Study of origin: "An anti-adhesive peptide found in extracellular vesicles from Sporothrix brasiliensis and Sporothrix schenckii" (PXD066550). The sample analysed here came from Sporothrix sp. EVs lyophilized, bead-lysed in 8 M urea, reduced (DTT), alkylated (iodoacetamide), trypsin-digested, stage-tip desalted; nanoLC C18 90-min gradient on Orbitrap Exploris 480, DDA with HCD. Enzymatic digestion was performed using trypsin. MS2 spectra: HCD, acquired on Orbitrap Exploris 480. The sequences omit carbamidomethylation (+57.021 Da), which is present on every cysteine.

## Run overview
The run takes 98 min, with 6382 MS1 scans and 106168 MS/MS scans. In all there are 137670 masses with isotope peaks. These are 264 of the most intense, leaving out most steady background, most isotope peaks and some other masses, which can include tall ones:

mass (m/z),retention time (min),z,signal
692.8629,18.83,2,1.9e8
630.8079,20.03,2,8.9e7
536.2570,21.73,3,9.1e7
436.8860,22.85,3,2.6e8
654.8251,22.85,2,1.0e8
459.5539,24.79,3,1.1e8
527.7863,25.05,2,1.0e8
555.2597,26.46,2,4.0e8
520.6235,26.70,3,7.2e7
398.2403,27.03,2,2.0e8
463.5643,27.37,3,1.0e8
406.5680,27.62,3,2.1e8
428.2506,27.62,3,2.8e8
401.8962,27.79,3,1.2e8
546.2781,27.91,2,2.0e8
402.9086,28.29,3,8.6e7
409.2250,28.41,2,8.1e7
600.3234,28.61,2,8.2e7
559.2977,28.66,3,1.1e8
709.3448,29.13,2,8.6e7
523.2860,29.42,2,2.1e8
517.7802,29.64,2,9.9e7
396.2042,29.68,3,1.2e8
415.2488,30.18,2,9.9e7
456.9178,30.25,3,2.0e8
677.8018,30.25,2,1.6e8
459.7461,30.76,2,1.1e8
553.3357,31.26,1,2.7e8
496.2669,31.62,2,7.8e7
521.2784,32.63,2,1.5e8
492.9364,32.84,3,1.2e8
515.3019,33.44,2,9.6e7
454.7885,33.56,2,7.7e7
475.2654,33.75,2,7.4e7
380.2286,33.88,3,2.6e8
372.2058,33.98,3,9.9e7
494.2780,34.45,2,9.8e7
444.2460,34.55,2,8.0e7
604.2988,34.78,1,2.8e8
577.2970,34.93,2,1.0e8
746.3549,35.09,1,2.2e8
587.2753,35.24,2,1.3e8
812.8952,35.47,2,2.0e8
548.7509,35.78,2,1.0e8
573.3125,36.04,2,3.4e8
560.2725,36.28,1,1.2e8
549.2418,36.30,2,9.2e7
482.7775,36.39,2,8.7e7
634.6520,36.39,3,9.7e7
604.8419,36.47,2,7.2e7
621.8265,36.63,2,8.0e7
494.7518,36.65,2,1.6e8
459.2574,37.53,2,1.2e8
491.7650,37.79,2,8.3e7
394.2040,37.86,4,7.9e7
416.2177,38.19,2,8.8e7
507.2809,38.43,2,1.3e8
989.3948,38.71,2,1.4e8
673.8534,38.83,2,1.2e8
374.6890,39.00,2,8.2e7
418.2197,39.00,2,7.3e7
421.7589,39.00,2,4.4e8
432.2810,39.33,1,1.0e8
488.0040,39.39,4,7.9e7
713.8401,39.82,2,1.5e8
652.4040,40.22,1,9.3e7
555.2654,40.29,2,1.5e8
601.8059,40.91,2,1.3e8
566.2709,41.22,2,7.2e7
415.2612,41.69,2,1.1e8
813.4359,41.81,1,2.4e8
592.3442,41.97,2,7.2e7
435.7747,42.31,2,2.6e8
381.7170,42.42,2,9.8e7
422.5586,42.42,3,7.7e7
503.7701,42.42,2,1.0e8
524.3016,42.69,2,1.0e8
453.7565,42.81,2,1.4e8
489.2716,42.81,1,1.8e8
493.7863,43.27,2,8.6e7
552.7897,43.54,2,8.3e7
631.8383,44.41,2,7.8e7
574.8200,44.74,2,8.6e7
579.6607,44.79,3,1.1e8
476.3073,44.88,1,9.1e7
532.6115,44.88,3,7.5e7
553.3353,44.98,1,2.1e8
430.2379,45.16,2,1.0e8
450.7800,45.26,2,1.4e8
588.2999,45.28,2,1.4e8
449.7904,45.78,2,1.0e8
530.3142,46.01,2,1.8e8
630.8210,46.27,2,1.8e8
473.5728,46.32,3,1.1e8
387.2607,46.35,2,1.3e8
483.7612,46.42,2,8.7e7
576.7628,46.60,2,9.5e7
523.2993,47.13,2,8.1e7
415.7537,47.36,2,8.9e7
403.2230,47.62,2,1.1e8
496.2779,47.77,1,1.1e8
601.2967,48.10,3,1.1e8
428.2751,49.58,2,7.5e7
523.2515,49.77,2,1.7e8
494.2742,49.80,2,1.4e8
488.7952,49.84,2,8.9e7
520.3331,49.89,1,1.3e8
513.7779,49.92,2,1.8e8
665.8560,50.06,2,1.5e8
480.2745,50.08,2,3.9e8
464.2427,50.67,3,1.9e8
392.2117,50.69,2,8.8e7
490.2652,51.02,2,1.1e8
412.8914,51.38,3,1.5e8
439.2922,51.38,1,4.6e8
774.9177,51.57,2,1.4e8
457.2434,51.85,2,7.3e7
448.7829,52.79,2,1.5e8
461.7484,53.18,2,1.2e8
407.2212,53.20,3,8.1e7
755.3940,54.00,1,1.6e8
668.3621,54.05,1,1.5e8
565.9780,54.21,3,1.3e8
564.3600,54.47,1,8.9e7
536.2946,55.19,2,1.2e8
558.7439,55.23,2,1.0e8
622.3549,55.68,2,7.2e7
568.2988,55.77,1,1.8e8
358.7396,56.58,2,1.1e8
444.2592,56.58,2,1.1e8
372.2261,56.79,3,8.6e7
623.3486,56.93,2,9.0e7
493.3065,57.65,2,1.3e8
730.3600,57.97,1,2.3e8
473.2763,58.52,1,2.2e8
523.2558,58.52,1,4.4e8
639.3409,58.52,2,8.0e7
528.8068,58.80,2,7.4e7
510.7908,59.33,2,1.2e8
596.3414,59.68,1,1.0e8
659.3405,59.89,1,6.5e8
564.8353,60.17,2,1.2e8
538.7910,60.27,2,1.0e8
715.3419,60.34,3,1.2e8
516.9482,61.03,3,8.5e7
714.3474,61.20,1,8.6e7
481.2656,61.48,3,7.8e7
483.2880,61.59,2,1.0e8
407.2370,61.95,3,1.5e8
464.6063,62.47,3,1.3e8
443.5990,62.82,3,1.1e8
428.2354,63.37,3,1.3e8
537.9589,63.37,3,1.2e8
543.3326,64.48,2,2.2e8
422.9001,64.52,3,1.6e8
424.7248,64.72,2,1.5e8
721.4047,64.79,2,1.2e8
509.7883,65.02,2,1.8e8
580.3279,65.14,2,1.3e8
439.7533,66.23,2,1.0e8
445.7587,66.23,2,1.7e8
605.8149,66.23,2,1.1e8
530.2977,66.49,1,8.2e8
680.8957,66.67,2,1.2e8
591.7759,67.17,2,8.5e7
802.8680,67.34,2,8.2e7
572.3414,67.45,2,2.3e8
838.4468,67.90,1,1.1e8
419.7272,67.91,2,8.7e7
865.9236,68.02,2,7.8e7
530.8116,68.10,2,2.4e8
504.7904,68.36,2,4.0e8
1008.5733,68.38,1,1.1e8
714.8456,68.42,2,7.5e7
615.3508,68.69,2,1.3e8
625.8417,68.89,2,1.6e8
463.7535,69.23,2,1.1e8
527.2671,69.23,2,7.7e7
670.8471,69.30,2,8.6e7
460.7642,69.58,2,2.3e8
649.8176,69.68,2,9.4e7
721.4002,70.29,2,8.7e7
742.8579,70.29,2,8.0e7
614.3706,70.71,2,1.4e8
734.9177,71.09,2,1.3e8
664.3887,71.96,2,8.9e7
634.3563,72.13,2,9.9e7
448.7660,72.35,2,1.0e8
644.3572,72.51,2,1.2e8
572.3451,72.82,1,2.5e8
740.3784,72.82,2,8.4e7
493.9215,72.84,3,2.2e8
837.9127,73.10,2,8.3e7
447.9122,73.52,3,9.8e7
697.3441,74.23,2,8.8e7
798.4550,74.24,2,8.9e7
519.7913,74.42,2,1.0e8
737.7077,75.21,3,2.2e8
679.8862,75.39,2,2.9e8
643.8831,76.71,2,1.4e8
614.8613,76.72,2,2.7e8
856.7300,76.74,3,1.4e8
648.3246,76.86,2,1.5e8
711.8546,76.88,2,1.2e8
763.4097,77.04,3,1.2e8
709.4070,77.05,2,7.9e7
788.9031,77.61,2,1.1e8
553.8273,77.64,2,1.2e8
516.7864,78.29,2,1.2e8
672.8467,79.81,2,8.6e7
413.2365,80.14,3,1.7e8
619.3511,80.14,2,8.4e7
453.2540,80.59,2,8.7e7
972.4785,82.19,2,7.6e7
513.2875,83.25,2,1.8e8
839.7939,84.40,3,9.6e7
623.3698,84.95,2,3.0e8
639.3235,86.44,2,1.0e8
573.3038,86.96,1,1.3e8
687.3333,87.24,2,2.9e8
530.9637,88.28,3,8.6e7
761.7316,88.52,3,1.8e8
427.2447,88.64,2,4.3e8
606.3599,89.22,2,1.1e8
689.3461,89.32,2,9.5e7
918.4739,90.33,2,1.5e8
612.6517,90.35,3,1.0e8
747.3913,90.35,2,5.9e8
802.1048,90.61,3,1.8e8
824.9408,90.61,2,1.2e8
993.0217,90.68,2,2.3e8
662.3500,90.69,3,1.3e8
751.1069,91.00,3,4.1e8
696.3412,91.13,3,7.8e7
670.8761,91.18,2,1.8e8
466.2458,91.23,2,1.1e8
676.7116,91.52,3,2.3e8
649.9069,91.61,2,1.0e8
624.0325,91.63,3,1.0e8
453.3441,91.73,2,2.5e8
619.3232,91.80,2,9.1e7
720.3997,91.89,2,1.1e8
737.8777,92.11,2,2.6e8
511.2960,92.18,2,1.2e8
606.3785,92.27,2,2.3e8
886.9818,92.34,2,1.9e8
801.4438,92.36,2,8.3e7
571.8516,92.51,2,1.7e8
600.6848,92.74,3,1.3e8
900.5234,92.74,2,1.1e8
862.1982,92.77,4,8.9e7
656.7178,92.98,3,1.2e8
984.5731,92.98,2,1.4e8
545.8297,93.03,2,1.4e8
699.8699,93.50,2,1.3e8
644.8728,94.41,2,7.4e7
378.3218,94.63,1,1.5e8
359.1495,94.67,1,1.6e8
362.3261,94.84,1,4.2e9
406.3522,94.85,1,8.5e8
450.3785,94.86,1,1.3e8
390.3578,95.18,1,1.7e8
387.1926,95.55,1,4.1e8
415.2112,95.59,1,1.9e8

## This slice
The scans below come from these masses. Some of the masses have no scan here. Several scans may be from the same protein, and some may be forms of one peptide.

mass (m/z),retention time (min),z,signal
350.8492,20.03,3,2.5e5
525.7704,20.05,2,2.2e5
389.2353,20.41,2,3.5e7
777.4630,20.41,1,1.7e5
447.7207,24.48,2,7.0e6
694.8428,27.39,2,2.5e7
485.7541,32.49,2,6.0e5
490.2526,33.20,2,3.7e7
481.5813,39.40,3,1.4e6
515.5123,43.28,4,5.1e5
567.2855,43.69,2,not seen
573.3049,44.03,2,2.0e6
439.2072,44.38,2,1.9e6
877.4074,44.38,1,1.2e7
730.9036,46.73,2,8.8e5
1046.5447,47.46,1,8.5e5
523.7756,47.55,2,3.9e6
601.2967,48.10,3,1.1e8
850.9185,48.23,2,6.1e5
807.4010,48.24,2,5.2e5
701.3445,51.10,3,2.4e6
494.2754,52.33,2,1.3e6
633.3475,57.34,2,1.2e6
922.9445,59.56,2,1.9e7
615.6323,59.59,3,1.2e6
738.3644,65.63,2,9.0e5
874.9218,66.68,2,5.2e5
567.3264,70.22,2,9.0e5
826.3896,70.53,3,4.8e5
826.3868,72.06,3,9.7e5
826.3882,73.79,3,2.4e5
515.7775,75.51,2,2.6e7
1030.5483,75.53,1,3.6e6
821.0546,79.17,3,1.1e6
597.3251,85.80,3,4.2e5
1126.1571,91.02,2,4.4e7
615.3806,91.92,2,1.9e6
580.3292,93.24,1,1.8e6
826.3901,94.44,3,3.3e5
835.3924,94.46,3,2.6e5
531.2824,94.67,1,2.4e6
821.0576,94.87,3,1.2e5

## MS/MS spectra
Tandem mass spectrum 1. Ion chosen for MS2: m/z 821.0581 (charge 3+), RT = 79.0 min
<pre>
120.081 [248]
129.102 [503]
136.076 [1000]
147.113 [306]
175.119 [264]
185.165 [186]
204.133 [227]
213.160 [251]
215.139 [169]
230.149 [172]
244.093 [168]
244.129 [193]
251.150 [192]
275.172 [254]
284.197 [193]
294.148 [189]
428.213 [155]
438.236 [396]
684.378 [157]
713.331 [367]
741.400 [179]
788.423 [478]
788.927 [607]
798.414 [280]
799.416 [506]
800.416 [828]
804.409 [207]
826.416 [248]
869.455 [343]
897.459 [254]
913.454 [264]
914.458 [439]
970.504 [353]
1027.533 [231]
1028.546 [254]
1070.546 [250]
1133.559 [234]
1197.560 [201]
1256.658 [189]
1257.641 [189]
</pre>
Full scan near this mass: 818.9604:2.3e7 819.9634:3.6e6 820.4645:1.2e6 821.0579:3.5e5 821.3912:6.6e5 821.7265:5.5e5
Suggested sequence: LHTETMIANEGMYTGQFVYAGK (prob. 0.99)
Labelled peaks:
120.081,immonium F
129.102,y(1)-18
136.076,immonium Y
147.113,y(1)
204.133,y(2)
251.150,b(2)
275.172,y(3)
428.213,internal-IANE
438.236,y(4)
684.378,y(6)
713.331,b(6)
826.416,b(7)
869.455,y(8)
897.459,b(8)
970.504,y(9)
1133.559,y(10)
1197.560,b(11)

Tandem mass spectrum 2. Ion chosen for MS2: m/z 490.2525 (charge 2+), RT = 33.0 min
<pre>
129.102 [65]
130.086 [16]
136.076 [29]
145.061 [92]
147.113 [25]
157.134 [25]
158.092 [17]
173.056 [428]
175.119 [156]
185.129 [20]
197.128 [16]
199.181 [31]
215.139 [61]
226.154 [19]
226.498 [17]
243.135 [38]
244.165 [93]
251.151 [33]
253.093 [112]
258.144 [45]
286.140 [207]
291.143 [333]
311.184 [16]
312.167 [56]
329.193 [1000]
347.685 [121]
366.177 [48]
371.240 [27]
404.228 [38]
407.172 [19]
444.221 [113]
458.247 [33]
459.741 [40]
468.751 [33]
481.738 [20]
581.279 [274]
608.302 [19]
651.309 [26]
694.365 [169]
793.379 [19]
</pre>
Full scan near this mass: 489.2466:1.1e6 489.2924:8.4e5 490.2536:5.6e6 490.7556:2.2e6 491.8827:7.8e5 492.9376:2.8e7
Suggested sequence: [+43.0058]-EIIHDPGR (prob. 0.90)
Labelled peaks:
145.061,a(1)
158.092,y(1)-17
173.056,b(1)
175.119,y(1)
251.151,internal-IH
253.093,internal-HD
258.144,a(2)
286.140,b(2)
291.143,y(5)^2+
311.184,y(3)-18
312.167,y(3)-17
329.193,y(3)
347.685,y(6)^2+
366.177,internal-IHD
404.228,y(7)^2+
444.221,y(4)
481.738,p-17^2+
581.279,y(5)
651.309,b(5)
694.365,y(6)

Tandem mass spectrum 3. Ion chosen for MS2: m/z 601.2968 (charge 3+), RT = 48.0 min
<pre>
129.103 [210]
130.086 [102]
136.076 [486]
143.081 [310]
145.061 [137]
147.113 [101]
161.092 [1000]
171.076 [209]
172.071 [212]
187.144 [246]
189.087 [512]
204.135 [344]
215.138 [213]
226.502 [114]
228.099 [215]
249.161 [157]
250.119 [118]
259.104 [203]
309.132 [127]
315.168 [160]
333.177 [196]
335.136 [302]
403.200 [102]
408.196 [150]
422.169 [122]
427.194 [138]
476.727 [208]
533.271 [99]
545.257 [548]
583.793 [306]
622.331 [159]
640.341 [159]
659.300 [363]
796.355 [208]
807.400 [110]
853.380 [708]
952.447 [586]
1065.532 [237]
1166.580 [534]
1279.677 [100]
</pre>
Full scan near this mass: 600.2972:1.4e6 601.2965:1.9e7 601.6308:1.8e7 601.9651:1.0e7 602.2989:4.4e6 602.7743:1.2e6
Suggested sequence: TSGNYITIVGHNPDEGK (prob. 0.99)
Labelled peaks:
129.103,y(1)-18
130.086,y(1)-17
136.076,immonium Y
145.061,internal-SG
147.113,y(1)
161.092,a(2)
171.076,b(2)-18
172.071,internal-GN
187.144,internal-IT-28
189.087,b(2)
204.135,y(2)
215.138,internal-IT
228.099,b(3)-18
259.104,internal-SGN
309.132,internal-GHN
315.168,y(3)-18
333.177,y(3)
335.136,internal-GNY
408.196,internal-VGHN
422.169,internal-SGNY
427.194,y(8)^2+
476.727,y(9)^2+
533.271,y(10)^2+
545.257,y(5)
583.793,y(11)^2+
640.341,y(12)^2+
659.300,y(6)
796.355,y(7)
807.400,y(15)^2+
853.380,y(8)
952.447,y(9)
1065.532,y(10)
1166.580,y(11)

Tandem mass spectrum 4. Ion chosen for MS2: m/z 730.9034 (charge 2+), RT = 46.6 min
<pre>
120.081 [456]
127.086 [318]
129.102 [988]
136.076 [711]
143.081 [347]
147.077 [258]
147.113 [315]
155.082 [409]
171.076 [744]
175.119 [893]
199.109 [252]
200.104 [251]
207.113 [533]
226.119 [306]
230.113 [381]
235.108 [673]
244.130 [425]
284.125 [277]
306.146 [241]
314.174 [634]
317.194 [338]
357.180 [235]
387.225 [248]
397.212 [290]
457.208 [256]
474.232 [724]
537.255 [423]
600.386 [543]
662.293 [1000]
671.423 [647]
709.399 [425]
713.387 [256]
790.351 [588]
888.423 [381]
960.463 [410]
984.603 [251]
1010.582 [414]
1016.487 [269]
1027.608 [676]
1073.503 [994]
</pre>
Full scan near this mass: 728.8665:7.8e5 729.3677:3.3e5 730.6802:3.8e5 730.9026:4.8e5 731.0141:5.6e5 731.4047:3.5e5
Suggested sequence: YAAQGQK[+43.0058]AGLIAAR (prob. 0.85)
Labelled peaks:
136.076,immonium Y
175.119,y(1)
207.113,a(2)
235.108,b(2)
306.146,b(3)
317.194,y(3)
600.386,y(6)
671.423,y(7)
1010.582,y(10)-17
1027.608,y(10)

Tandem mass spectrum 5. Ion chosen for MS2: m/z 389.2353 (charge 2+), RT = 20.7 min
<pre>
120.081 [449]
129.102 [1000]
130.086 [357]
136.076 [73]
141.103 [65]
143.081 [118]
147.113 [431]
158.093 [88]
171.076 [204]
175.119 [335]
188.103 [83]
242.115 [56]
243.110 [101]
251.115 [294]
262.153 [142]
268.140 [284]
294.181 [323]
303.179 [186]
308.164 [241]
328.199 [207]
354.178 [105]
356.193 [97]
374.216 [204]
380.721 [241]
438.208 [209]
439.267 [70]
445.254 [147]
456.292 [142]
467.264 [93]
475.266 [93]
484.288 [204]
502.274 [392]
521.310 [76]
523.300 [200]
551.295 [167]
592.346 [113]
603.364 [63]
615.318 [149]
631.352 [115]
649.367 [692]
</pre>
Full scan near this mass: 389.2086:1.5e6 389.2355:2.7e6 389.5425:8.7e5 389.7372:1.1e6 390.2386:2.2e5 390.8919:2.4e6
Suggested sequence: KGAGGIFK (prob. 0.99)
Labelled peaks:
120.081,immonium F
129.102,y(1)-18
130.086,y(1)-17
147.113,y(1)
243.110,internal-GAGG
294.181,y(2)
354.178,b(5)-17
380.721,p-17^2+
456.292,a(6)
467.264,b(6)-17
484.288,b(6)
521.310,y(5)
592.346,y(6)
603.364,a(7)
631.352,b(7)
649.367,y(7)

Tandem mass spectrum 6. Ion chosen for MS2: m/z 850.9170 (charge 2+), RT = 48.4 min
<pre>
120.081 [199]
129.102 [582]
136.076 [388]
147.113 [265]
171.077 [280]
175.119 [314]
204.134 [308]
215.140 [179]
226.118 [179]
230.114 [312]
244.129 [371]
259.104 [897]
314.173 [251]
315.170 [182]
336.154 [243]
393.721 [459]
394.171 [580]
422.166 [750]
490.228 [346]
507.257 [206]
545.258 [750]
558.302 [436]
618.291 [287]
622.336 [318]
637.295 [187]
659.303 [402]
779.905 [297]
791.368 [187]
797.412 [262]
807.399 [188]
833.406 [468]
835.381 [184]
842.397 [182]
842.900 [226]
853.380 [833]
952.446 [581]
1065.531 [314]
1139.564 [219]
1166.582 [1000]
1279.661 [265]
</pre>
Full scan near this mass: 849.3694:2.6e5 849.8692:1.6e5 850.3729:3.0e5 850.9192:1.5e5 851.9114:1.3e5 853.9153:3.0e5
Relative to scan 3, the neutral mass is about 101.05 Da lighter. Shared peaks include scan 3's y(2), y(5), y(6), y(8), y(9), y(10), y(11) and y(15)^2+.
Suggested sequence: SGNYITIVGHNPDEGK (prob. 0.99)
Labelled peaks:
129.102,y(1)-18
136.076,immonium Y
147.113,y(1)
204.134,y(2)
215.140,internal-IT
259.104,b(3)
315.170,y(3)-18
394.171,a(4)
422.166,b(4)
545.258,y(5)
618.291,b(6)-18
659.303,y(6)
807.399,y(15)^2+
842.397,p-17^2+
842.900,p-17^2+ isotope
853.380,y(8)
952.446,y(9)
1065.531,y(10)
1166.582,y(11)
1279.661,y(12)

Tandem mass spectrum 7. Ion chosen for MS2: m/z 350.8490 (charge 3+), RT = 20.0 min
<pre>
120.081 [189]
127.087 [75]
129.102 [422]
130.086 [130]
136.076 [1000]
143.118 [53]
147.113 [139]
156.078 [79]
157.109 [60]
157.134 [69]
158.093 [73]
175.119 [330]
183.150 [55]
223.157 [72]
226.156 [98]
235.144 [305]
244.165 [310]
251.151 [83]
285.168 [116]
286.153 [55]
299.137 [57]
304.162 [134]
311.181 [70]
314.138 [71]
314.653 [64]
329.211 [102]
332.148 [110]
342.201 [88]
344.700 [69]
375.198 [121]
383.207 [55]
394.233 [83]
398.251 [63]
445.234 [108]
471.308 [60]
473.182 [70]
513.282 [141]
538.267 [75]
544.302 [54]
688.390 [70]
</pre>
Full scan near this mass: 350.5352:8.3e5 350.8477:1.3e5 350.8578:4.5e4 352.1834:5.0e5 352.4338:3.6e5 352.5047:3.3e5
Suggested sequence: RQLDYAER (prob. 0.99)
Labelled peaks:
136.076,immonium Y
157.109,y(1)-18
158.093,y(1)-17
175.119,y(1)
285.168,b(2)
286.153,y(2)-18
304.162,y(2)
375.198,y(3)
398.251,b(3)
513.282,b(4)
538.267,y(4)

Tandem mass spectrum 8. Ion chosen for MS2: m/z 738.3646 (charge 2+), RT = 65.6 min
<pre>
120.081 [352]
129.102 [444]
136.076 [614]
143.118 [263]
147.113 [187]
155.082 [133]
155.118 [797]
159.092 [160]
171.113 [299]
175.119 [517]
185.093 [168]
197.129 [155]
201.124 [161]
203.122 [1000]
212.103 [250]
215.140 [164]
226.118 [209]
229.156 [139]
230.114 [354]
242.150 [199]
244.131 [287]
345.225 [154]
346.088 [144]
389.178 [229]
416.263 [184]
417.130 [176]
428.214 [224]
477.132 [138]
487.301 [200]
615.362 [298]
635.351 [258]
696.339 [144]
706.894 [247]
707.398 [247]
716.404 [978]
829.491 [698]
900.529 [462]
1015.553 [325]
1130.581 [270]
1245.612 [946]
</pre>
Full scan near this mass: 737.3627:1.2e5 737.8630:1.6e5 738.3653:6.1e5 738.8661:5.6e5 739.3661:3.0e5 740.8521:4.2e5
Suggested sequence: VMDDDALTQAAGLR (prob. 0.99)
Labelled peaks:
143.118,internal-GL-28
171.113,internal-GL
175.119,y(1)
197.129,internal-LT-18
203.122,a(2)
212.103,internal-TQ-18
215.140,internal-LT
230.114,internal-TQ
242.150,internal-AGL
345.225,y(3)
346.088,internal-DDD
416.263,y(4)
417.130,internal-DDDA
477.132,internal-MDDD
487.301,y(5)
615.362,y(6)
716.404,y(7)
829.491,y(8)
900.529,y(9)
1015.553,y(10)
1130.581,y(11)
1245.612,y(12)

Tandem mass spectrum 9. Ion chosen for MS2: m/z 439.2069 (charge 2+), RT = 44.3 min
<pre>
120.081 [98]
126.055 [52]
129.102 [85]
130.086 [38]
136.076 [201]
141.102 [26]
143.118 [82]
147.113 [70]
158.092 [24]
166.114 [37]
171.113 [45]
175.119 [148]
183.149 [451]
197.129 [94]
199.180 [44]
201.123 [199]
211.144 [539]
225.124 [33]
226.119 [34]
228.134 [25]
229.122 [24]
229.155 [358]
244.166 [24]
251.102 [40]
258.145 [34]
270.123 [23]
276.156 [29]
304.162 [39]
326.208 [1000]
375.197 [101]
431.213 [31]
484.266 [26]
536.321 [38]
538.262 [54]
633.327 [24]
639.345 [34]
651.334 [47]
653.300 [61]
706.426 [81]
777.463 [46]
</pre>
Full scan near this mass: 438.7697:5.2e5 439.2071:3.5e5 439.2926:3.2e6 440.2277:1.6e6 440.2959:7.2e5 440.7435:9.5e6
Against scan 7, this peptide measures about 173.13 Da lighter. Shared peaks include scan 7's y(1), y(2), y(3) and y(4). Shifted by that mass: that scan's b(3) to 225.124 (b(2) here).
Suggested sequence: [-17.0265]-QLDYAER (prob. 0.99)
Labelled peaks:
136.076,immonium Y
158.092,y(1)-17
175.119,y(1)
197.129,a(2)
225.124,b(2)
304.162,y(2)
375.197,y(3)
538.262,y(4)

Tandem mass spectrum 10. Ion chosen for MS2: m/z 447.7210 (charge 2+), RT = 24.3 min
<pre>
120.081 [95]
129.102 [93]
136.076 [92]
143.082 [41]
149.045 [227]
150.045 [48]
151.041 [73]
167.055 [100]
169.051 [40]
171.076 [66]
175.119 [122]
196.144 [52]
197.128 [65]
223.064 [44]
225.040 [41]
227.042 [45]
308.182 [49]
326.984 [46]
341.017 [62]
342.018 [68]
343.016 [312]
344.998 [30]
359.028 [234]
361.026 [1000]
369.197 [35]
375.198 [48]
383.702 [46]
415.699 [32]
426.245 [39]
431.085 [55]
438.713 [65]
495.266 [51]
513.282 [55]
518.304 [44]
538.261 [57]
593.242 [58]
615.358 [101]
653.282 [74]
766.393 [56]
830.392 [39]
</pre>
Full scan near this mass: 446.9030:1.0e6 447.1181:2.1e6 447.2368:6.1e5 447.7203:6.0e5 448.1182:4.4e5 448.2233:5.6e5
Relative to scan 9, this peptide measures about 17.03 Da heavier. Recurring here: scan 9's y(1), y(3) and y(4).
Suggested sequence: QLDYAER (prob. 0.90)
Labelled peaks:
136.076,immonium Y
175.119,y(1)
375.198,y(3)
438.713,p-18^2+
538.261,y(4)
653.282,y(5)

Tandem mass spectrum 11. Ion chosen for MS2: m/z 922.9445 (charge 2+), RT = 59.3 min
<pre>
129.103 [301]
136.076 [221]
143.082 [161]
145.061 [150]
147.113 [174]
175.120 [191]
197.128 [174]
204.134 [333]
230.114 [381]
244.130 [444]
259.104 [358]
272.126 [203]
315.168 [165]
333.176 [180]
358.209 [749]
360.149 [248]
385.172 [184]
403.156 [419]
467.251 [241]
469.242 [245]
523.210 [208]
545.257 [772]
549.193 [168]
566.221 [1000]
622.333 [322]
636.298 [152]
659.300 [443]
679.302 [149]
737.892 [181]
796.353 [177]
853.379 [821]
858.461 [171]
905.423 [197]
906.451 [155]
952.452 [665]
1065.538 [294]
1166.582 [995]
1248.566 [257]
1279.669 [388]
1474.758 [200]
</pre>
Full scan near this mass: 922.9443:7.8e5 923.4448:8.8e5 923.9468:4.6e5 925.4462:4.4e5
Against scan 3, the neutral mass is about 43.01 Da heavier. Recurring here: that scan's y(3), y(5), y(6), y(7), y(8), y(9), y(10) and y(11).
Suggested sequence: [+43.0058]-TSGNYITIVGHNPDEGK (prob. 0.85)
Labelled peaks:
129.103,y(1)-18
136.076,immonium Y
145.061,b(1)
147.113,y(1)
204.134,y(2)
259.104,internal-SGN
315.168,y(3)-18
333.176,y(3)
403.156,b(4)
545.257,y(5)
549.193,b(5)-17
566.221,b(5)
659.300,y(6)
679.302,b(6)
796.353,y(7)
853.379,y(8)
952.452,y(9)
1065.538,y(10)
1166.582,y(11)
1279.669,y(12)

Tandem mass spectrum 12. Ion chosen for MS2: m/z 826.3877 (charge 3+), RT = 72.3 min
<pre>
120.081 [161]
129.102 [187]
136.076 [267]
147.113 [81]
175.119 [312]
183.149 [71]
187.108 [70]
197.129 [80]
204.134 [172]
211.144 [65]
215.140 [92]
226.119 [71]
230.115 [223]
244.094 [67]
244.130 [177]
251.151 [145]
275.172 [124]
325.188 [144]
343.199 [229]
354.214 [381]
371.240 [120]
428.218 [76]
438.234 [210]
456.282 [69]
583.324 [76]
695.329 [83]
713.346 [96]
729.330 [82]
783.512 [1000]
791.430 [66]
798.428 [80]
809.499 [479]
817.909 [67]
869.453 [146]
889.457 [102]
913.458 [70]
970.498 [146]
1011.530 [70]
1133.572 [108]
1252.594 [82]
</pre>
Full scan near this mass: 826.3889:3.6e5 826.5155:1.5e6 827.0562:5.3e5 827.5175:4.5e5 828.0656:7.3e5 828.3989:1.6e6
Relative to scan 1, this peptide measures about 15.99 Da heavier. The peaks in common include scan 1's b(2), y(1), y(2), y(3), y(4), y(8), y(9) and y(10). Moved by the same mass: scan 1's b(6) to 729.330, b(8) to 913.458.
Suggested sequence: LHTETM[+15.9949]IANEGMYTGQFVYAGK (prob. 0.85)
Labelled peaks:
120.081,immonium F
129.102,y(1)-18
136.076,immonium Y
147.113,y(1)
187.108,y(2)-17
204.134,y(2)
251.151,b(2)
275.172,y(3)
438.234,y(4)
729.330,b(6)
869.453,y(8)
913.458,b(8)
970.498,y(9)
1133.572,y(10)

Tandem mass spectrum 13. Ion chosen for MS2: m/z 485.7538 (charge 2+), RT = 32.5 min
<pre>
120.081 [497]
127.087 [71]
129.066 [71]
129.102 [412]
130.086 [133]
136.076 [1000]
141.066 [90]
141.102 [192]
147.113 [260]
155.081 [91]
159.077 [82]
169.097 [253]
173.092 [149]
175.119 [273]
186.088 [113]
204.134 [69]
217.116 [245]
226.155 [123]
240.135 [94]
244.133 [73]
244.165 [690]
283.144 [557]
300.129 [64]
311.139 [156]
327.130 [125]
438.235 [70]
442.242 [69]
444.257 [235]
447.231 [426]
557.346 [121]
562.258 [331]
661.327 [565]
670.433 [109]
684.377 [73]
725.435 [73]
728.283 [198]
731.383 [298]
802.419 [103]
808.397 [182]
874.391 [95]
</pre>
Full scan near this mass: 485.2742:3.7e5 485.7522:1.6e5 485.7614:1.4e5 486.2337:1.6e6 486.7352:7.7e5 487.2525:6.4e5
Relative to scan 1, this peptide measures about 1490.66 Da lighter. Shared peaks include that scan's y(1), y(2), y(4) and y(6).
Suggested sequence: TGQFVYAGK (prob. 0.85)
Labelled peaks:
120.081,immonium F
129.102,y(1)-18
130.086,y(1)-17
136.076,immonium Y
141.066,b(2)-18
147.113,y(1)
159.077,b(2)
204.134,y(2)
438.235,y(4)
684.377,y(6)

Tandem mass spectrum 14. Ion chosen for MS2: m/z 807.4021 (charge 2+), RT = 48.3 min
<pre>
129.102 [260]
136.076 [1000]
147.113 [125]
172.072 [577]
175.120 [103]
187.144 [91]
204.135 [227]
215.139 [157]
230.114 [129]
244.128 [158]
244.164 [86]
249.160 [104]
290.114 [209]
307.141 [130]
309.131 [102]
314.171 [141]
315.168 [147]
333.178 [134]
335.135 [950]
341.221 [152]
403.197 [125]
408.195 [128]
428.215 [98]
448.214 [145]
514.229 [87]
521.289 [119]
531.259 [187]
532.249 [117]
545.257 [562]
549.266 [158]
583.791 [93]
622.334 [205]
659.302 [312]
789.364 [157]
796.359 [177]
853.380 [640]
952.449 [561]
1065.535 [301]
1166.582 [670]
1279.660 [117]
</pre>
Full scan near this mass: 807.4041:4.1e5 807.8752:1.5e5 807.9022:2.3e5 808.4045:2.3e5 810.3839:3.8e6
Against scan 6, the neutral mass is about 87.03 Da lighter. The two peak together, so the shorter may have broken off the longer in the ion source. Recurring here: that scan's y(1), y(2), y(5), y(6), y(8), y(9), y(10) and y(12). Moved by the same mass: that scan's b(3) to 172.072 (b(2) here), b(4) to 335.135 (b(3) here).
Suggested sequence: GNYITIVGHNPDEGK (prob. 0.99)
Labelled peaks:
129.102,y(1)-18
136.076,immonium Y
147.113,y(1)
172.072,b(2)
187.144,internal-IT-28
204.135,y(2)
215.139,internal-IT
307.141,a(3)
309.131,internal-GHN
315.168,y(3)-18
333.178,y(3)
335.135,b(3)
448.214,b(4)
531.259,b(5)-18
545.257,y(5)
549.266,b(5)
659.302,y(6)
796.359,y(7)
853.380,y(8)
952.449,y(9)
1065.535,y(10)
1279.660,y(12)

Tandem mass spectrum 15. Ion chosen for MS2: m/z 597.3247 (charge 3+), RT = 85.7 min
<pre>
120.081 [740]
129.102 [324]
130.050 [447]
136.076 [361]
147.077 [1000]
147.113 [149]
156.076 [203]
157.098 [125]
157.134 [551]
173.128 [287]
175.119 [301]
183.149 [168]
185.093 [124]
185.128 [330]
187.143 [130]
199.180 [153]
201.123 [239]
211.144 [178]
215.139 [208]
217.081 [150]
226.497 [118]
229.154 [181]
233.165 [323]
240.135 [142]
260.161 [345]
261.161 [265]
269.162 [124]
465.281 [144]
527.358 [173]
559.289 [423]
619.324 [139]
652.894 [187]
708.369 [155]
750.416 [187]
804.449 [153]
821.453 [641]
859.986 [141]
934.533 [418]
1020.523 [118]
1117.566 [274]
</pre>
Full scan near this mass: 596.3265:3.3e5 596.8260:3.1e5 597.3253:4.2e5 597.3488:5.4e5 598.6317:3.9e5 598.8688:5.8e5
Suggested sequence: AILFLDPSEEAGMLKR (prob. 0.80)
Labelled peaks:
120.081,immonium F
157.134,a(2)
175.119,y(1)
185.128,b(2)
559.289,y(10)^2+
804.449,y(7)
1020.523,y(9)
1117.566,y(10)

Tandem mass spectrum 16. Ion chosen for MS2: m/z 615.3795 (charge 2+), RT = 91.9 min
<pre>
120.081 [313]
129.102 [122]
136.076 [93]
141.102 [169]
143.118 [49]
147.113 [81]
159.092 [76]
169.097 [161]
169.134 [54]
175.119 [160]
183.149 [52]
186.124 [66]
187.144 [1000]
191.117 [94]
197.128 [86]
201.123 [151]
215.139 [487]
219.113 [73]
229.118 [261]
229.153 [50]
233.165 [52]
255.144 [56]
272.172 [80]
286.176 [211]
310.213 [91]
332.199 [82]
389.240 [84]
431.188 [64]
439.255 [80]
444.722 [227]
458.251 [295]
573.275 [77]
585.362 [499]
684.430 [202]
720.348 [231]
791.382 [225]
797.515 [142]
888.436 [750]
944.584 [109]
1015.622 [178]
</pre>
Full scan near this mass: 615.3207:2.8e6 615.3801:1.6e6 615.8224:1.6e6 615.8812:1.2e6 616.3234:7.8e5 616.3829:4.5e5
Suggested sequence: TLAFIVPVLEK (prob. 0.99)
Labelled peaks:
120.081,immonium F
129.102,y(1)-18
147.113,y(1)
187.144,a(2)
191.117,internal-AF-28
197.128,b(2)-18
215.139,b(2)
219.113,internal-AF
286.176,b(3)
310.213,internal-IVP
332.199,internal-LAF
389.240,y(3)
585.362,y(5)
684.430,y(6)
797.515,y(7)
944.584,y(8)
1015.622,y(9)
Further peaks fit a co-eluting peptide: LDIPAFDWPR/2 at m/z 615.32, with y(1) 175.119, b(2) 229.118, y(2) 272.172, b(4) 439.255, y(3) 458.251, y(4) 573.275, y(5) 720.348, y(6) 791.382, y(7) 888.436

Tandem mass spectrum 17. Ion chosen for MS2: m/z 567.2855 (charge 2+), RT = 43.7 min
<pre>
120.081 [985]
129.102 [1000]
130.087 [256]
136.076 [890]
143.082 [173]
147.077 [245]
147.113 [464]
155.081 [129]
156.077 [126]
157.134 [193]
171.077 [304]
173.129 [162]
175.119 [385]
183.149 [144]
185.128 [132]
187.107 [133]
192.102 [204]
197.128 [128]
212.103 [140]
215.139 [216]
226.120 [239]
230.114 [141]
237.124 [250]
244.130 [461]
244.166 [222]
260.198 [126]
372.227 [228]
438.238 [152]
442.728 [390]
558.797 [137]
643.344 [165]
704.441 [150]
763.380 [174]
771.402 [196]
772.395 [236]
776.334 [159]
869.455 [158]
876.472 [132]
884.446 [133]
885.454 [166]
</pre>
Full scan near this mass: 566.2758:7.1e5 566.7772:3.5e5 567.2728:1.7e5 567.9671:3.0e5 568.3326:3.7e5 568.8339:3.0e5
Against scan 1, the neutral mass is about 1327.60 Da lighter. The peaks in common include that scan's y(1), y(4) and y(8).
Suggested sequence: YTGQFVYAGK (prob. 0.50)
Labelled peaks:
120.081,immonium F
129.102,y(1)-18
130.087,y(1)-17
136.076,immonium Y
147.113,y(1)
187.107,y(2)-17
237.124,a(2)
438.238,y(4)
869.455,y(8)

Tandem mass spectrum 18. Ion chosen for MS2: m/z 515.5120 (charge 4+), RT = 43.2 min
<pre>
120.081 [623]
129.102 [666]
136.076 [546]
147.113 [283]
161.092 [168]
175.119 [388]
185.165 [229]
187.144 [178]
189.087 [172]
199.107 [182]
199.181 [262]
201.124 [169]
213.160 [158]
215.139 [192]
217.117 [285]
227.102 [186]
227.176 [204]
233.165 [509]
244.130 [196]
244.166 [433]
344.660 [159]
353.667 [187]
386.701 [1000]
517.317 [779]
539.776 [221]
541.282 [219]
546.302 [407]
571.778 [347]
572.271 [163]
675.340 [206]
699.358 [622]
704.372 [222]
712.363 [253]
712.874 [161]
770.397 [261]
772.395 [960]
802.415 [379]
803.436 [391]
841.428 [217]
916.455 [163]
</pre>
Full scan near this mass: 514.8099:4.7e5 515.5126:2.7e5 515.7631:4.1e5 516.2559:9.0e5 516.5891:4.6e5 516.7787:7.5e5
Relative to scan 3, this peptide measures about 257.15 Da heavier. Shared peaks include that scan's b(2). Moved by the same mass, divided by the ion's charge: scan 3's y(5) to 802.415 (y(7) here), y(6) to 916.455 (y(8) here), y(11)^2+ to 712.363 (y(13)^2+ here).
Suggested sequence: TSGNYITIVGHNPDEGKTR (prob. 0.90)
Labelled peaks:
136.076,immonium Y
161.092,a(2)
175.119,y(1)
189.087,b(2)
344.660,y(6)-17^2+
712.363,y(13)^2+
802.415,y(7)
841.428,y(15)-18^2+
916.455,y(8)

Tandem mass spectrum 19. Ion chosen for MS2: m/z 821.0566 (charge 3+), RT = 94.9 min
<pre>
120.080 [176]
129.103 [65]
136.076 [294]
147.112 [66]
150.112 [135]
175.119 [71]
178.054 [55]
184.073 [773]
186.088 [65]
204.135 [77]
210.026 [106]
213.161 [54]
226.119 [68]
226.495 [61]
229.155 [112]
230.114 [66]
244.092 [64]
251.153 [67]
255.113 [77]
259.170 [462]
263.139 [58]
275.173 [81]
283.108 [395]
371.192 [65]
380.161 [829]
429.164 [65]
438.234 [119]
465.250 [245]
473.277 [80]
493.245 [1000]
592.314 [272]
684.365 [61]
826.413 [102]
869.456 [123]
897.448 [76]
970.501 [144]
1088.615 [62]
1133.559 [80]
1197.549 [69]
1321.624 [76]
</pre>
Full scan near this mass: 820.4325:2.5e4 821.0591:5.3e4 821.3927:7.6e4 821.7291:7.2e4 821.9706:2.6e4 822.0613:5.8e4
Same precursor as scan 1, but 16 min later. Recurring here: that scan's y(1), y(2), y(3), y(4), y(6), y(8), y(9) and y(10).
Suggested sequence: LHTETMIANEGMYTGQFVYAGK (prob. 0.99)
Labelled peaks:
120.080,immonium F
129.103,y(1)-18
136.076,immonium Y
147.112,y(1)
204.135,y(2)
251.153,b(2)
275.173,y(3)
438.234,y(4)
684.365,y(6)
826.413,b(7)
869.456,y(8)
897.448,b(8)
970.501,y(9)
1133.559,y(10)
1197.549,b(11)
1321.624,y(12)

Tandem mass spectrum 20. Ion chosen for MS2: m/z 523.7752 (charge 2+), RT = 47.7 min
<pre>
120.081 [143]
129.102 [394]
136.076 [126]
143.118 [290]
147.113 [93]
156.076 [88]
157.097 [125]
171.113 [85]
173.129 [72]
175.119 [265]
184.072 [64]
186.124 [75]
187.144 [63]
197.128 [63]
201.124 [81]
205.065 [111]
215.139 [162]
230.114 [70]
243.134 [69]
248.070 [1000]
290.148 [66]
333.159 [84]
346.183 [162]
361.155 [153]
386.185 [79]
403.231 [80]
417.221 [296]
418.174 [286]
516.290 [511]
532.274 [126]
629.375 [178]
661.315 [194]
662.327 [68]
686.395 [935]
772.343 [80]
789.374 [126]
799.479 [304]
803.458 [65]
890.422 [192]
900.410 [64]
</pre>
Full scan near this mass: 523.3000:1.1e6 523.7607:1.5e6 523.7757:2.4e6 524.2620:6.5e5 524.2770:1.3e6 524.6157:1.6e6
Suggested sequence: [+43.0058]-GM[+15.9949]IGIVAGGGR (prob. 0.90)
Labelled peaks:
143.118,internal-IG-28
171.113,internal-IG
175.119,y(1)
184.072,b(2)-64
248.070,b(2)
333.159,a(3)
346.183,y(4)
361.155,b(3)
417.221,y(5)
418.174,b(4)
516.290,y(6)
629.375,y(7)
686.395,y(8)
799.479,y(9)

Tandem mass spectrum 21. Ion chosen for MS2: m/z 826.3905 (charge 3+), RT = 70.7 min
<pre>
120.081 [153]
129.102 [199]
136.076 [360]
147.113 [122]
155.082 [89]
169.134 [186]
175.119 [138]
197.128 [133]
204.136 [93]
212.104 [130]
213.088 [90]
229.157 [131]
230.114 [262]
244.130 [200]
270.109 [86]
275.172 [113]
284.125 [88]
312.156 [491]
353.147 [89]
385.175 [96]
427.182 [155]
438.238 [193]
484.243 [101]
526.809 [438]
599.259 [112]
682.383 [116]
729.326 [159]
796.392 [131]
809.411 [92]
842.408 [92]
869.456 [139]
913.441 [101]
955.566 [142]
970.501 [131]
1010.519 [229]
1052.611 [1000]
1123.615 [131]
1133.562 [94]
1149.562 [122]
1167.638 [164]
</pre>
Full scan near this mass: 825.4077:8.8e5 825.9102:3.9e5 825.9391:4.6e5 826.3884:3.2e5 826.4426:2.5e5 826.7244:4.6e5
The same precursor as scan 12, but 2 min earlier. Shared peaks include scan 12's b(8), y(1), y(2), y(3), y(4), y(8), y(9) and y(10).
Suggested sequence: LHTETM[+15.9949]IANEGMYTGQFVYAGK (prob. 0.90)
Labelled peaks:
120.081,immonium F
129.102,y(1)-18
136.076,immonium Y
147.113,y(1)
204.136,y(2)
275.172,y(3)
438.238,y(4)
729.326,b(6)
842.408,b(7)
869.456,y(8)
913.441,b(8)
970.501,y(9)
1133.562,y(10)
1149.562,b(11)-64

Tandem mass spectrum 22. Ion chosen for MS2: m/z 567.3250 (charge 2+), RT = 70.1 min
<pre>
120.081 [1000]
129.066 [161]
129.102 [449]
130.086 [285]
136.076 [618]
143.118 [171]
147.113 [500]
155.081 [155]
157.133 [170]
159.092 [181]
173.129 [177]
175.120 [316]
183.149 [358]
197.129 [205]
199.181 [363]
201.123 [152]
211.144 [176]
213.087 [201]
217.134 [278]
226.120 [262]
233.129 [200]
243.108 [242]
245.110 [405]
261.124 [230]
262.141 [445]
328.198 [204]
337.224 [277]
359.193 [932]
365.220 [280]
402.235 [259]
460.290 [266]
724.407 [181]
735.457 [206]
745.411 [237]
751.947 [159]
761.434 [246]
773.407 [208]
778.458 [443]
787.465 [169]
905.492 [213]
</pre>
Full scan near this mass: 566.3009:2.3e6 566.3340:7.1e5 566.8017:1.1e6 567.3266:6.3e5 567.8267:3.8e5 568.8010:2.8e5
Suggested sequence: GAGGIFK[+43.0058]AITR (prob. 0.85)
Labelled peaks:
120.081,immonium F
129.066,b(2)
175.120,y(1)
243.108,b(4)
460.290,y(4)
745.411,b(8)
761.434,y(6)-17
778.458,y(6)

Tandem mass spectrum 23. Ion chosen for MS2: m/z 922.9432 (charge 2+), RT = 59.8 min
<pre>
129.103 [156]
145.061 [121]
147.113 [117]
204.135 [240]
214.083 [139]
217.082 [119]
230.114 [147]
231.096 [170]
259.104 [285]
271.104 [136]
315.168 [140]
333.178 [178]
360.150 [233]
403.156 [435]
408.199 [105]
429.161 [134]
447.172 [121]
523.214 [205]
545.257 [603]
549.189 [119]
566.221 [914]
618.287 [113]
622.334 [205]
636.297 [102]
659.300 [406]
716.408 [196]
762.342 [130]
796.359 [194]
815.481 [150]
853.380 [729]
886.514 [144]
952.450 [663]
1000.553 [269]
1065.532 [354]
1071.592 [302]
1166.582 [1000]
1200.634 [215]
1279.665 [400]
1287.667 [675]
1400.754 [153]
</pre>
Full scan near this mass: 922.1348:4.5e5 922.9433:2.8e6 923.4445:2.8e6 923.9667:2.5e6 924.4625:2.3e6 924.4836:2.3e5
The same precursor as scan 11. Shared peaks include that scan's y(5), y(6), y(7), y(8), y(9), y(10), y(11) and y(12).
Suggested sequence: [+43.0058]-TSGNYITIVGHNPDEGK (prob. 0.90)
Labelled peaks:
129.103,y(1)-18
145.061,b(1)
147.113,y(1)
204.135,y(2)
214.083,b(2)-18
259.104,internal-SGN
271.104,b(3)-18
315.168,y(3)-18
333.178,y(3)
403.156,b(4)
408.199,internal-VGHN
545.257,y(5)
549.189,b(5)-17
566.221,b(5)
659.300,y(6)
762.342,b(7)-18
796.359,y(7)
853.380,y(8)
952.450,y(9)
1065.532,y(10)
1166.582,y(11)
1279.665,y(12)

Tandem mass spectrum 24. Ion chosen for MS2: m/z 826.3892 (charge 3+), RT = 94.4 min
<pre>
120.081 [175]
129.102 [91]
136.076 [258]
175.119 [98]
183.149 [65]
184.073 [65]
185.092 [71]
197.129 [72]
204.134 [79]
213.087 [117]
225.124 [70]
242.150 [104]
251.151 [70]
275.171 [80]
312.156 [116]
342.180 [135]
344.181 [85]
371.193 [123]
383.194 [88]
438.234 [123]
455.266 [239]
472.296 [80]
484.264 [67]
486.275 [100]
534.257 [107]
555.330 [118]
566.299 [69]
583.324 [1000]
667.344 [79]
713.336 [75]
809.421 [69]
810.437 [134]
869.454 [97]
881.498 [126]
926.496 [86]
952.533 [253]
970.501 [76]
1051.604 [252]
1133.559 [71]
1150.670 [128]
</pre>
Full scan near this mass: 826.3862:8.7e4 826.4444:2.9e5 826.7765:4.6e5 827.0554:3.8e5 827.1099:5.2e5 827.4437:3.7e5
Same precursor as scan 21, but 24 min later. A modification may sit on another residue here, which would move the fragments between the two sites. Shared peaks include scan 21's y(2), y(3), y(4), y(8), y(9) and y(10).
Suggested sequence: LHTETMIANEGM[+15.9949]YTGQFVYAGK (prob. 0.75); else LHTETM[+15.9949]IANEGMYTGQFVYAGK (prob. 0.15)
Localization is not certain.
Labelled peaks for the first candidate:
120.081,immonium F
129.102,y(1)-18
136.076,immonium Y
204.134,y(2)
251.151,b(2)
275.171,y(3)
438.234,y(4)
667.344,y(6)-17
713.336,b(6)
869.454,y(8)
970.501,y(9)
1133.559,y(10)

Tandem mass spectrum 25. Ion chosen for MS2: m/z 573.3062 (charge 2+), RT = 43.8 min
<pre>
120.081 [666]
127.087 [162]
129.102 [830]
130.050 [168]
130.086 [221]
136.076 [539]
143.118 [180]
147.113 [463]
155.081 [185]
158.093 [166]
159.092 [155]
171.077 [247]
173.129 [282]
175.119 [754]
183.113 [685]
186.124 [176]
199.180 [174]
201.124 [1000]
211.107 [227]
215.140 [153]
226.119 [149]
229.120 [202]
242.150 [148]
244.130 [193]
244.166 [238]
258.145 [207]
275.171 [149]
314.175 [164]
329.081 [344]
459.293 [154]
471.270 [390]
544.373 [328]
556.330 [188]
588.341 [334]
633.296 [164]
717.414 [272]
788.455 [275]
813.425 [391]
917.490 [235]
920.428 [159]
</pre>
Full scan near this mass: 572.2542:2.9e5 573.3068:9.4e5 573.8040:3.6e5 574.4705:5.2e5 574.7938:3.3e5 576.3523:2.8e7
Suggested sequence: EVESIEALQK (prob. 0.95)
Labelled peaks:
129.102,y(1)-18
130.086,y(1)-17
147.113,y(1)
201.124,a(2)
211.107,b(2)-18
229.120,b(2)
258.145,y(2)-17
275.171,y(2)
459.293,y(4)
588.341,y(5)
788.455,y(7)
917.490,y(8)

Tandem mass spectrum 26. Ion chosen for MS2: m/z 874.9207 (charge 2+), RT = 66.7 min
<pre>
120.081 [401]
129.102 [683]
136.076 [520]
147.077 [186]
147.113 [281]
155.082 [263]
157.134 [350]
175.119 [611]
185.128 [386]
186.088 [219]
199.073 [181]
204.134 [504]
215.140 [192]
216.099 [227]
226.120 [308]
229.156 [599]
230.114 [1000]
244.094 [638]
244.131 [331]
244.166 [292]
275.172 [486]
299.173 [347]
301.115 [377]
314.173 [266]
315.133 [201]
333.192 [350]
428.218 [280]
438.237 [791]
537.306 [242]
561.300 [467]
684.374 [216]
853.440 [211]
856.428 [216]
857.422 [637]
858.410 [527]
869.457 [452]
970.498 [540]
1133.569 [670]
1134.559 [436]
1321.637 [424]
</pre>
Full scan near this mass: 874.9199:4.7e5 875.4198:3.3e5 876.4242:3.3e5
Relative to scan 19, this peptide measures about 712.32 Da lighter. The peaks in common include scan 19's y(2), y(3), y(4), y(6), y(8), y(9), y(10) and y(12). Moved by the same mass: scan 19's b(8) to 185.128 (b(2) here).
Suggested sequence: IANEGMYTGQFVYAGK (prob. 0.99)
Labelled peaks:
120.081,immonium F
129.102,y(1)-18
136.076,immonium Y
147.113,y(1)
157.134,a(2)
185.128,b(2)
186.088,internal-AN
204.134,y(2)
216.099,internal-NE-28
244.094,internal-NE
275.172,y(3)
299.173,b(3)
301.115,internal-NEG
315.133,internal-ANE
428.218,b(4)
438.237,y(4)
537.306,y(5)
684.374,y(6)
869.457,y(8)
970.498,y(9)
1133.569,y(10)
1321.637,y(12)

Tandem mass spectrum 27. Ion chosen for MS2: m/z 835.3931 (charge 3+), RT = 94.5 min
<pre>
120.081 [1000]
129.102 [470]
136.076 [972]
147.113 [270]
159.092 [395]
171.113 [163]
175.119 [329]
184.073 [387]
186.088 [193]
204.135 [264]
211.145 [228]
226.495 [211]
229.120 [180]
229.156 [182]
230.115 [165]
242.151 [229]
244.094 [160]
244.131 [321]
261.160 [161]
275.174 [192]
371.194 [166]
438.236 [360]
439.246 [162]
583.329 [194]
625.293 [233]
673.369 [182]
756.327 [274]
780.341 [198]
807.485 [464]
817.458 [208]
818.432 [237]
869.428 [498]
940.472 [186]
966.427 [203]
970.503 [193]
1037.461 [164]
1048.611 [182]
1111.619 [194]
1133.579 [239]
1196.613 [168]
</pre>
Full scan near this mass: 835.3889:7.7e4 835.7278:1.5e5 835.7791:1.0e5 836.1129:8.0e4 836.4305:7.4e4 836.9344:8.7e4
Suggested sequence: [+43.0058]-LHTETMIANEGMYTGQFVYAGK (prob. 0.40)
Labelled peaks:
120.081,immonium F
129.102,a(1)
136.076,immonium Y
147.113,y(1)
186.088,internal-AN
204.135,y(2)
244.094,internal-NE
275.174,y(3)
438.236,y(4)
625.293,b(5)
756.327,b(6)
869.428,b(7)
940.472,b(8)
970.503,y(9)
1037.461,b(9)-17
1133.579,y(10)

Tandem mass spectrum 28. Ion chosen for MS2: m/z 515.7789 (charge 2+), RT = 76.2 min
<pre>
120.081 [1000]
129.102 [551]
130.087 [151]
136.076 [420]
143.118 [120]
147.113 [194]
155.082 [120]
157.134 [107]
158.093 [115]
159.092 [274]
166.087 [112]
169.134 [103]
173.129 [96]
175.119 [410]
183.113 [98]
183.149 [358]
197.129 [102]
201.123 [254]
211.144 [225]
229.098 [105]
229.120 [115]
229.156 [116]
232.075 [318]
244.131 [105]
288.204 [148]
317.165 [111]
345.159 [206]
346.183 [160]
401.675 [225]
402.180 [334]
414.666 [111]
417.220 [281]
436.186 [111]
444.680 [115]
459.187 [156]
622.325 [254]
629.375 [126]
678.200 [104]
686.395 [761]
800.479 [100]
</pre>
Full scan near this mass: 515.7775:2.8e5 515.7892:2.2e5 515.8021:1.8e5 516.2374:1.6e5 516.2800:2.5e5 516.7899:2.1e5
Relative to scan 20, the neutral mass is about 15.99 Da lighter. The peaks in common include scan 20's y(1), y(4), y(5), y(7) and y(8). Shifted by that mass: that scan's b(2) to 232.075, b(3) to 345.159, b(4) to 402.180.
Suggested sequence: [+43.0058]-GMIGIVAGGGR (prob. 0.90)
Labelled peaks:
158.093,y(1)-17
175.119,y(1)
232.075,b(2)
317.165,a(3)
345.159,b(3)
346.183,y(4)
402.180,b(4)
417.220,y(5)
629.375,y(7)
686.395,y(8)

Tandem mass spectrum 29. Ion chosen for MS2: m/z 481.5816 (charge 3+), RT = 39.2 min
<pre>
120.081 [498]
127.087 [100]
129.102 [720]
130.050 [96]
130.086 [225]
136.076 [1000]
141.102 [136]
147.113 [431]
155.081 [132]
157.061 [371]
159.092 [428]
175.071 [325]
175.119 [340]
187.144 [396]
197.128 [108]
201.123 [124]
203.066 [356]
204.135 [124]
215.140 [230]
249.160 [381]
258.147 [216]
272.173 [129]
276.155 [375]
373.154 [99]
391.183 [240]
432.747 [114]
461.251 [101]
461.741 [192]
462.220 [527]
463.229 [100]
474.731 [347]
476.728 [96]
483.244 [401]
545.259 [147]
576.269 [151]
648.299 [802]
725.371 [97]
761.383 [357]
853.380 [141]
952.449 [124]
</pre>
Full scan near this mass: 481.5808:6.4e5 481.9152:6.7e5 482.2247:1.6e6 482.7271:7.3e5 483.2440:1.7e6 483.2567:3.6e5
Against scan 14, this peptide measures about 171.07 Da lighter. Recurring here: that scan's y(1), y(2), y(5), y(8) and y(9).
Suggested sequence: YITIVGHNPDEGK (prob. 0.90)
Labelled peaks:
129.102,y(1)-18
130.086,y(1)-17
136.076,immonium Y
147.113,y(1)
204.135,y(2)
249.160,a(2)
476.728,y(9)^2+
545.259,y(5)
853.380,y(8)
952.449,y(9)

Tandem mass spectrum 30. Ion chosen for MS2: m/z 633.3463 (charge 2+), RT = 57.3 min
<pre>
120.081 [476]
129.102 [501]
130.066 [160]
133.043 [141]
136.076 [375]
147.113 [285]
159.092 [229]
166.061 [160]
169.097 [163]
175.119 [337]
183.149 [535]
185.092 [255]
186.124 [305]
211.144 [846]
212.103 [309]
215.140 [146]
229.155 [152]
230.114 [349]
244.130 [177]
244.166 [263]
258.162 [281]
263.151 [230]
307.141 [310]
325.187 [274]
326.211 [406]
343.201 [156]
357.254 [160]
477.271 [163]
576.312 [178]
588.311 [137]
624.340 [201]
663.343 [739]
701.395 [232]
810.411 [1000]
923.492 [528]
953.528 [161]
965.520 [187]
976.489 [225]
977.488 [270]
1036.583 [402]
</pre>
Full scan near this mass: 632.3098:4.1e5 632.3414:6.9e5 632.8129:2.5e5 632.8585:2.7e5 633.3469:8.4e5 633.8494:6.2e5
Suggested sequence: no reliable match

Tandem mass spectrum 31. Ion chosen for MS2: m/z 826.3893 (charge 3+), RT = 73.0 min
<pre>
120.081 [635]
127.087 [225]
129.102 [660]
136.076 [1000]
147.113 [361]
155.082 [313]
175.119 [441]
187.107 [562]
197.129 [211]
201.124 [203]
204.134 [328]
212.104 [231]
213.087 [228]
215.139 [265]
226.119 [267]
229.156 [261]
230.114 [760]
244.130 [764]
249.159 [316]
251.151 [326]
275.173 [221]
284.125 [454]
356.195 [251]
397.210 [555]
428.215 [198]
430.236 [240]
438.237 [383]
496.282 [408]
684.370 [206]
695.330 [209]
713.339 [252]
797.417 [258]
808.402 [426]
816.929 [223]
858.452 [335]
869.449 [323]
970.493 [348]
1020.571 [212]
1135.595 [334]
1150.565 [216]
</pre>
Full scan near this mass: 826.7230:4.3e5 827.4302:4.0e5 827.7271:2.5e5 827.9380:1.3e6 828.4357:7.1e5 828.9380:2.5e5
The same precursor as scan 21, but 2 min later. A modification may sit on another residue here, which would move the fragments between the two sites. The peaks in common include scan 21's y(1), y(2), y(3), y(4), y(8) and y(9).
Suggested sequence: LHTETMIANEGM[+15.9949]YTGQFVYAGK (prob. 0.85)
Labelled peaks:
120.081,immonium F
129.102,y(1)-18
136.076,immonium Y
147.113,y(1)
187.107,y(2)-17
204.134,y(2)
251.151,b(2)
275.173,y(3)
428.215,internal-IANE
438.237,y(4)
684.370,y(6)
695.330,b(6)-18
713.339,b(6)
808.402,b(7)-18
869.449,y(8)
970.493,y(9)

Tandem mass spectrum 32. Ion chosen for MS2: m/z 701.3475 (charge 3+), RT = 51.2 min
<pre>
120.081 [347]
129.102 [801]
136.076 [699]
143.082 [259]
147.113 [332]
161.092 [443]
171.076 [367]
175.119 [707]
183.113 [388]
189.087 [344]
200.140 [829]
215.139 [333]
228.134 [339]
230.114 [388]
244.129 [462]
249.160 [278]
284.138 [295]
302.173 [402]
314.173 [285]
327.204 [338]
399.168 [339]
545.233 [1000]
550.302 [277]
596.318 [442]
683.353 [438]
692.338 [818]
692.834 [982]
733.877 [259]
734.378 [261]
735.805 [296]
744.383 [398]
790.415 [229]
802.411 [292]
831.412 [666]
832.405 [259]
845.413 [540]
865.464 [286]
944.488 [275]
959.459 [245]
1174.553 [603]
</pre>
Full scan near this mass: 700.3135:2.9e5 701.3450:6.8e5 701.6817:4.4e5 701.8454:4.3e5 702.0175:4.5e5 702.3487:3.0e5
Suggested sequence: TSGNYITIVGHNPDEGK[+43.0058]TR (prob. 0.35)
Labelled peaks:
136.076,immonium Y
161.092,a(2)
171.076,b(2)-18
175.119,y(1)
189.087,b(2)
683.353,y(12)^2+
733.877,y(13)^2+
734.378,y(13)^2+ isotope
790.415,y(14)^2+
845.413,y(7)
959.459,y(8)

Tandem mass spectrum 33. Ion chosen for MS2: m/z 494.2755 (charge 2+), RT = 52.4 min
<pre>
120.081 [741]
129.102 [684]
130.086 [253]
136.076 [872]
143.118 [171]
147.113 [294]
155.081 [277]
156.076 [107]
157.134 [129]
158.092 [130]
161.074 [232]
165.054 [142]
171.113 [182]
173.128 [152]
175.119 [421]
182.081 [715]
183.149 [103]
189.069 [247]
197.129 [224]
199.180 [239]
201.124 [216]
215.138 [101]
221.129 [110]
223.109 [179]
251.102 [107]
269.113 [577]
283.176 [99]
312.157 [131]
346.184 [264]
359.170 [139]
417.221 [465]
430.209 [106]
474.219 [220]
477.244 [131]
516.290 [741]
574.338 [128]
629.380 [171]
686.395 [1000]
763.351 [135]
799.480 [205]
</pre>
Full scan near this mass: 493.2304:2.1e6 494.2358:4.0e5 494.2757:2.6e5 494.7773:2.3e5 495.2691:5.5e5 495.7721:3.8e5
Relative to scan 28, this peptide measures about 43.01 Da lighter. Shared peaks include that scan's y(1), y(4), y(5), y(7) and y(8). Moved by the same mass: that scan's b(2) to 189.069.
Suggested sequence: GMIGIVAGGGR (prob. 0.99)
Labelled peaks:
158.092,y(1)-17
161.074,a(2)
175.119,y(1)
189.069,b(2)
346.184,y(4)
417.221,y(5)
516.290,y(6)
629.380,y(7)
686.395,y(8)
799.480,y(9)

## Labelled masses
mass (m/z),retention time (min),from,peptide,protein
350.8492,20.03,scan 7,RQLDYAER,RPL2
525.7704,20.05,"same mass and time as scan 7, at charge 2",RQLDYAER,RPL2
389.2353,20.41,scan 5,KGAGGIFK,RPL2
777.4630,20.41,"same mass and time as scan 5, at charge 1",KGAGGIFK,RPL2
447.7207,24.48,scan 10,QLDYAER,RPL2
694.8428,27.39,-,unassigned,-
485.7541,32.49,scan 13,TGQFVYAGK,RPL2
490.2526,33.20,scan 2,[+43.0058]-EIIHDPGR,RPL2
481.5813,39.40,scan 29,YITIVGHNPDEGK,RPL2
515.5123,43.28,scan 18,TSGNYITIVGHNPDEGKTR,RPL2
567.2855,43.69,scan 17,YTGQFVYAGK (uncertain),"RPL2, if the peptide is right"
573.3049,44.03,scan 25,EVESIEALQK,a variant or close relative of DBP4
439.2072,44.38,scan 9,[-17.0265]-QLDYAER,RPL2
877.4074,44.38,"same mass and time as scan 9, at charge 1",[-17.0265]-QLDYAER,RPL2
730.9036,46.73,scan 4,YAAQGQK[+43.0058]AGLIAAR,RPL2
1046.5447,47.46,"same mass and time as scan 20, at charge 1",[+43.0058]-GM[+15.9949]IGIVAGGGR,RPL2
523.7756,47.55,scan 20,[+43.0058]-GM[+15.9949]IGIVAGGGR,RPL2
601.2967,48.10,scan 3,TSGNYITIVGHNPDEGK,RPL2
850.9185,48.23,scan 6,SGNYITIVGHNPDEGK,RPL2
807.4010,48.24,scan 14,GNYITIVGHNPDEGK,RPL2
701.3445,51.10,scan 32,TSGNYITIVGHNPDEGK[+43.0058]TR (only a guess),"RPL2, if the peptide is right"
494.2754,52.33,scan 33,GMIGIVAGGGR,RPL2
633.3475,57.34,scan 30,unassigned,-
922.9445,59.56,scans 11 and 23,[+43.0058]-TSGNYITIVGHNPDEGK,RPL2
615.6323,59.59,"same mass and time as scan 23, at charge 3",[+43.0058]-TSGNYITIVGHNPDEGK,RPL2
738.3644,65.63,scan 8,VMDDDALTQAAGLR,DBP4
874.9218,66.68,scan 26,IANEGMYTGQFVYAGK,RPL2
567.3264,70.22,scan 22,GAGGIFK[+43.0058]AITR,RPL2
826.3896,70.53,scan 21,LHTETM[+15.9949]IANEGMYTGQFVYAGK,RPL2
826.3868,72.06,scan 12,LHTETM[+15.9949]IANEGMYTGQFVYAGK,RPL2
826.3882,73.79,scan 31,LHTETMIANEGM[+15.9949]YTGQFVYAGK,RPL2
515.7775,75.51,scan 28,[+43.0058]-GMIGIVAGGGR,RPL2
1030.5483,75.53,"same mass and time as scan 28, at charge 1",[+43.0058]-GMIGIVAGGGR,RPL2
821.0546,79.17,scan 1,LHTETMIANEGMYTGQFVYAGK,RPL2
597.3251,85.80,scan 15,AILFLDPSEEAGMLKR (uncertain),"DBP4, if the peptide is right"
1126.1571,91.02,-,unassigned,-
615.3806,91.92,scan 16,TLAFIVPVLEK,DBP4
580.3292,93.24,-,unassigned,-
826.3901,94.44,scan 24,LHTETMIANEGM[+15.9949]YTGQFVYAGK (site uncertain),RPL2
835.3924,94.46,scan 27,[+43.0058]-LHTETMIANEGMYTGQFVYAGK (only a guess),"RPL2, if the peptide is right"
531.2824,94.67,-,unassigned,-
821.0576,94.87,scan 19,LHTETMIANEGMYTGQFVYAGK,RPL2

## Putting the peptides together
- Scans 1, 2, 3, 4, 5, 6, 7, 9, 10, 11, 12, 13, 14, 18, 19, 20, 21, 22, 23, 24, 26, 28, 29, 31 and 33: 15 peptides of 60S ribosomal protein L2 (RPL2, A0ABP0B1L6, Sporothrix eucalyptigena). These scans cover residues 10-21, 30-37, 47-54, 71-92, 129-147, 164-174 and 228-241 of its 254 residues. Scans 17, 27 and 32 may belong here too.
- Scans 8, 16 and 25: 3 peptides of ATP-dependent RNA helicase (DBP4, A0ABP0DCG2, Sporothrix epigloea) or of its close relatives. Scan 15 may belong here too.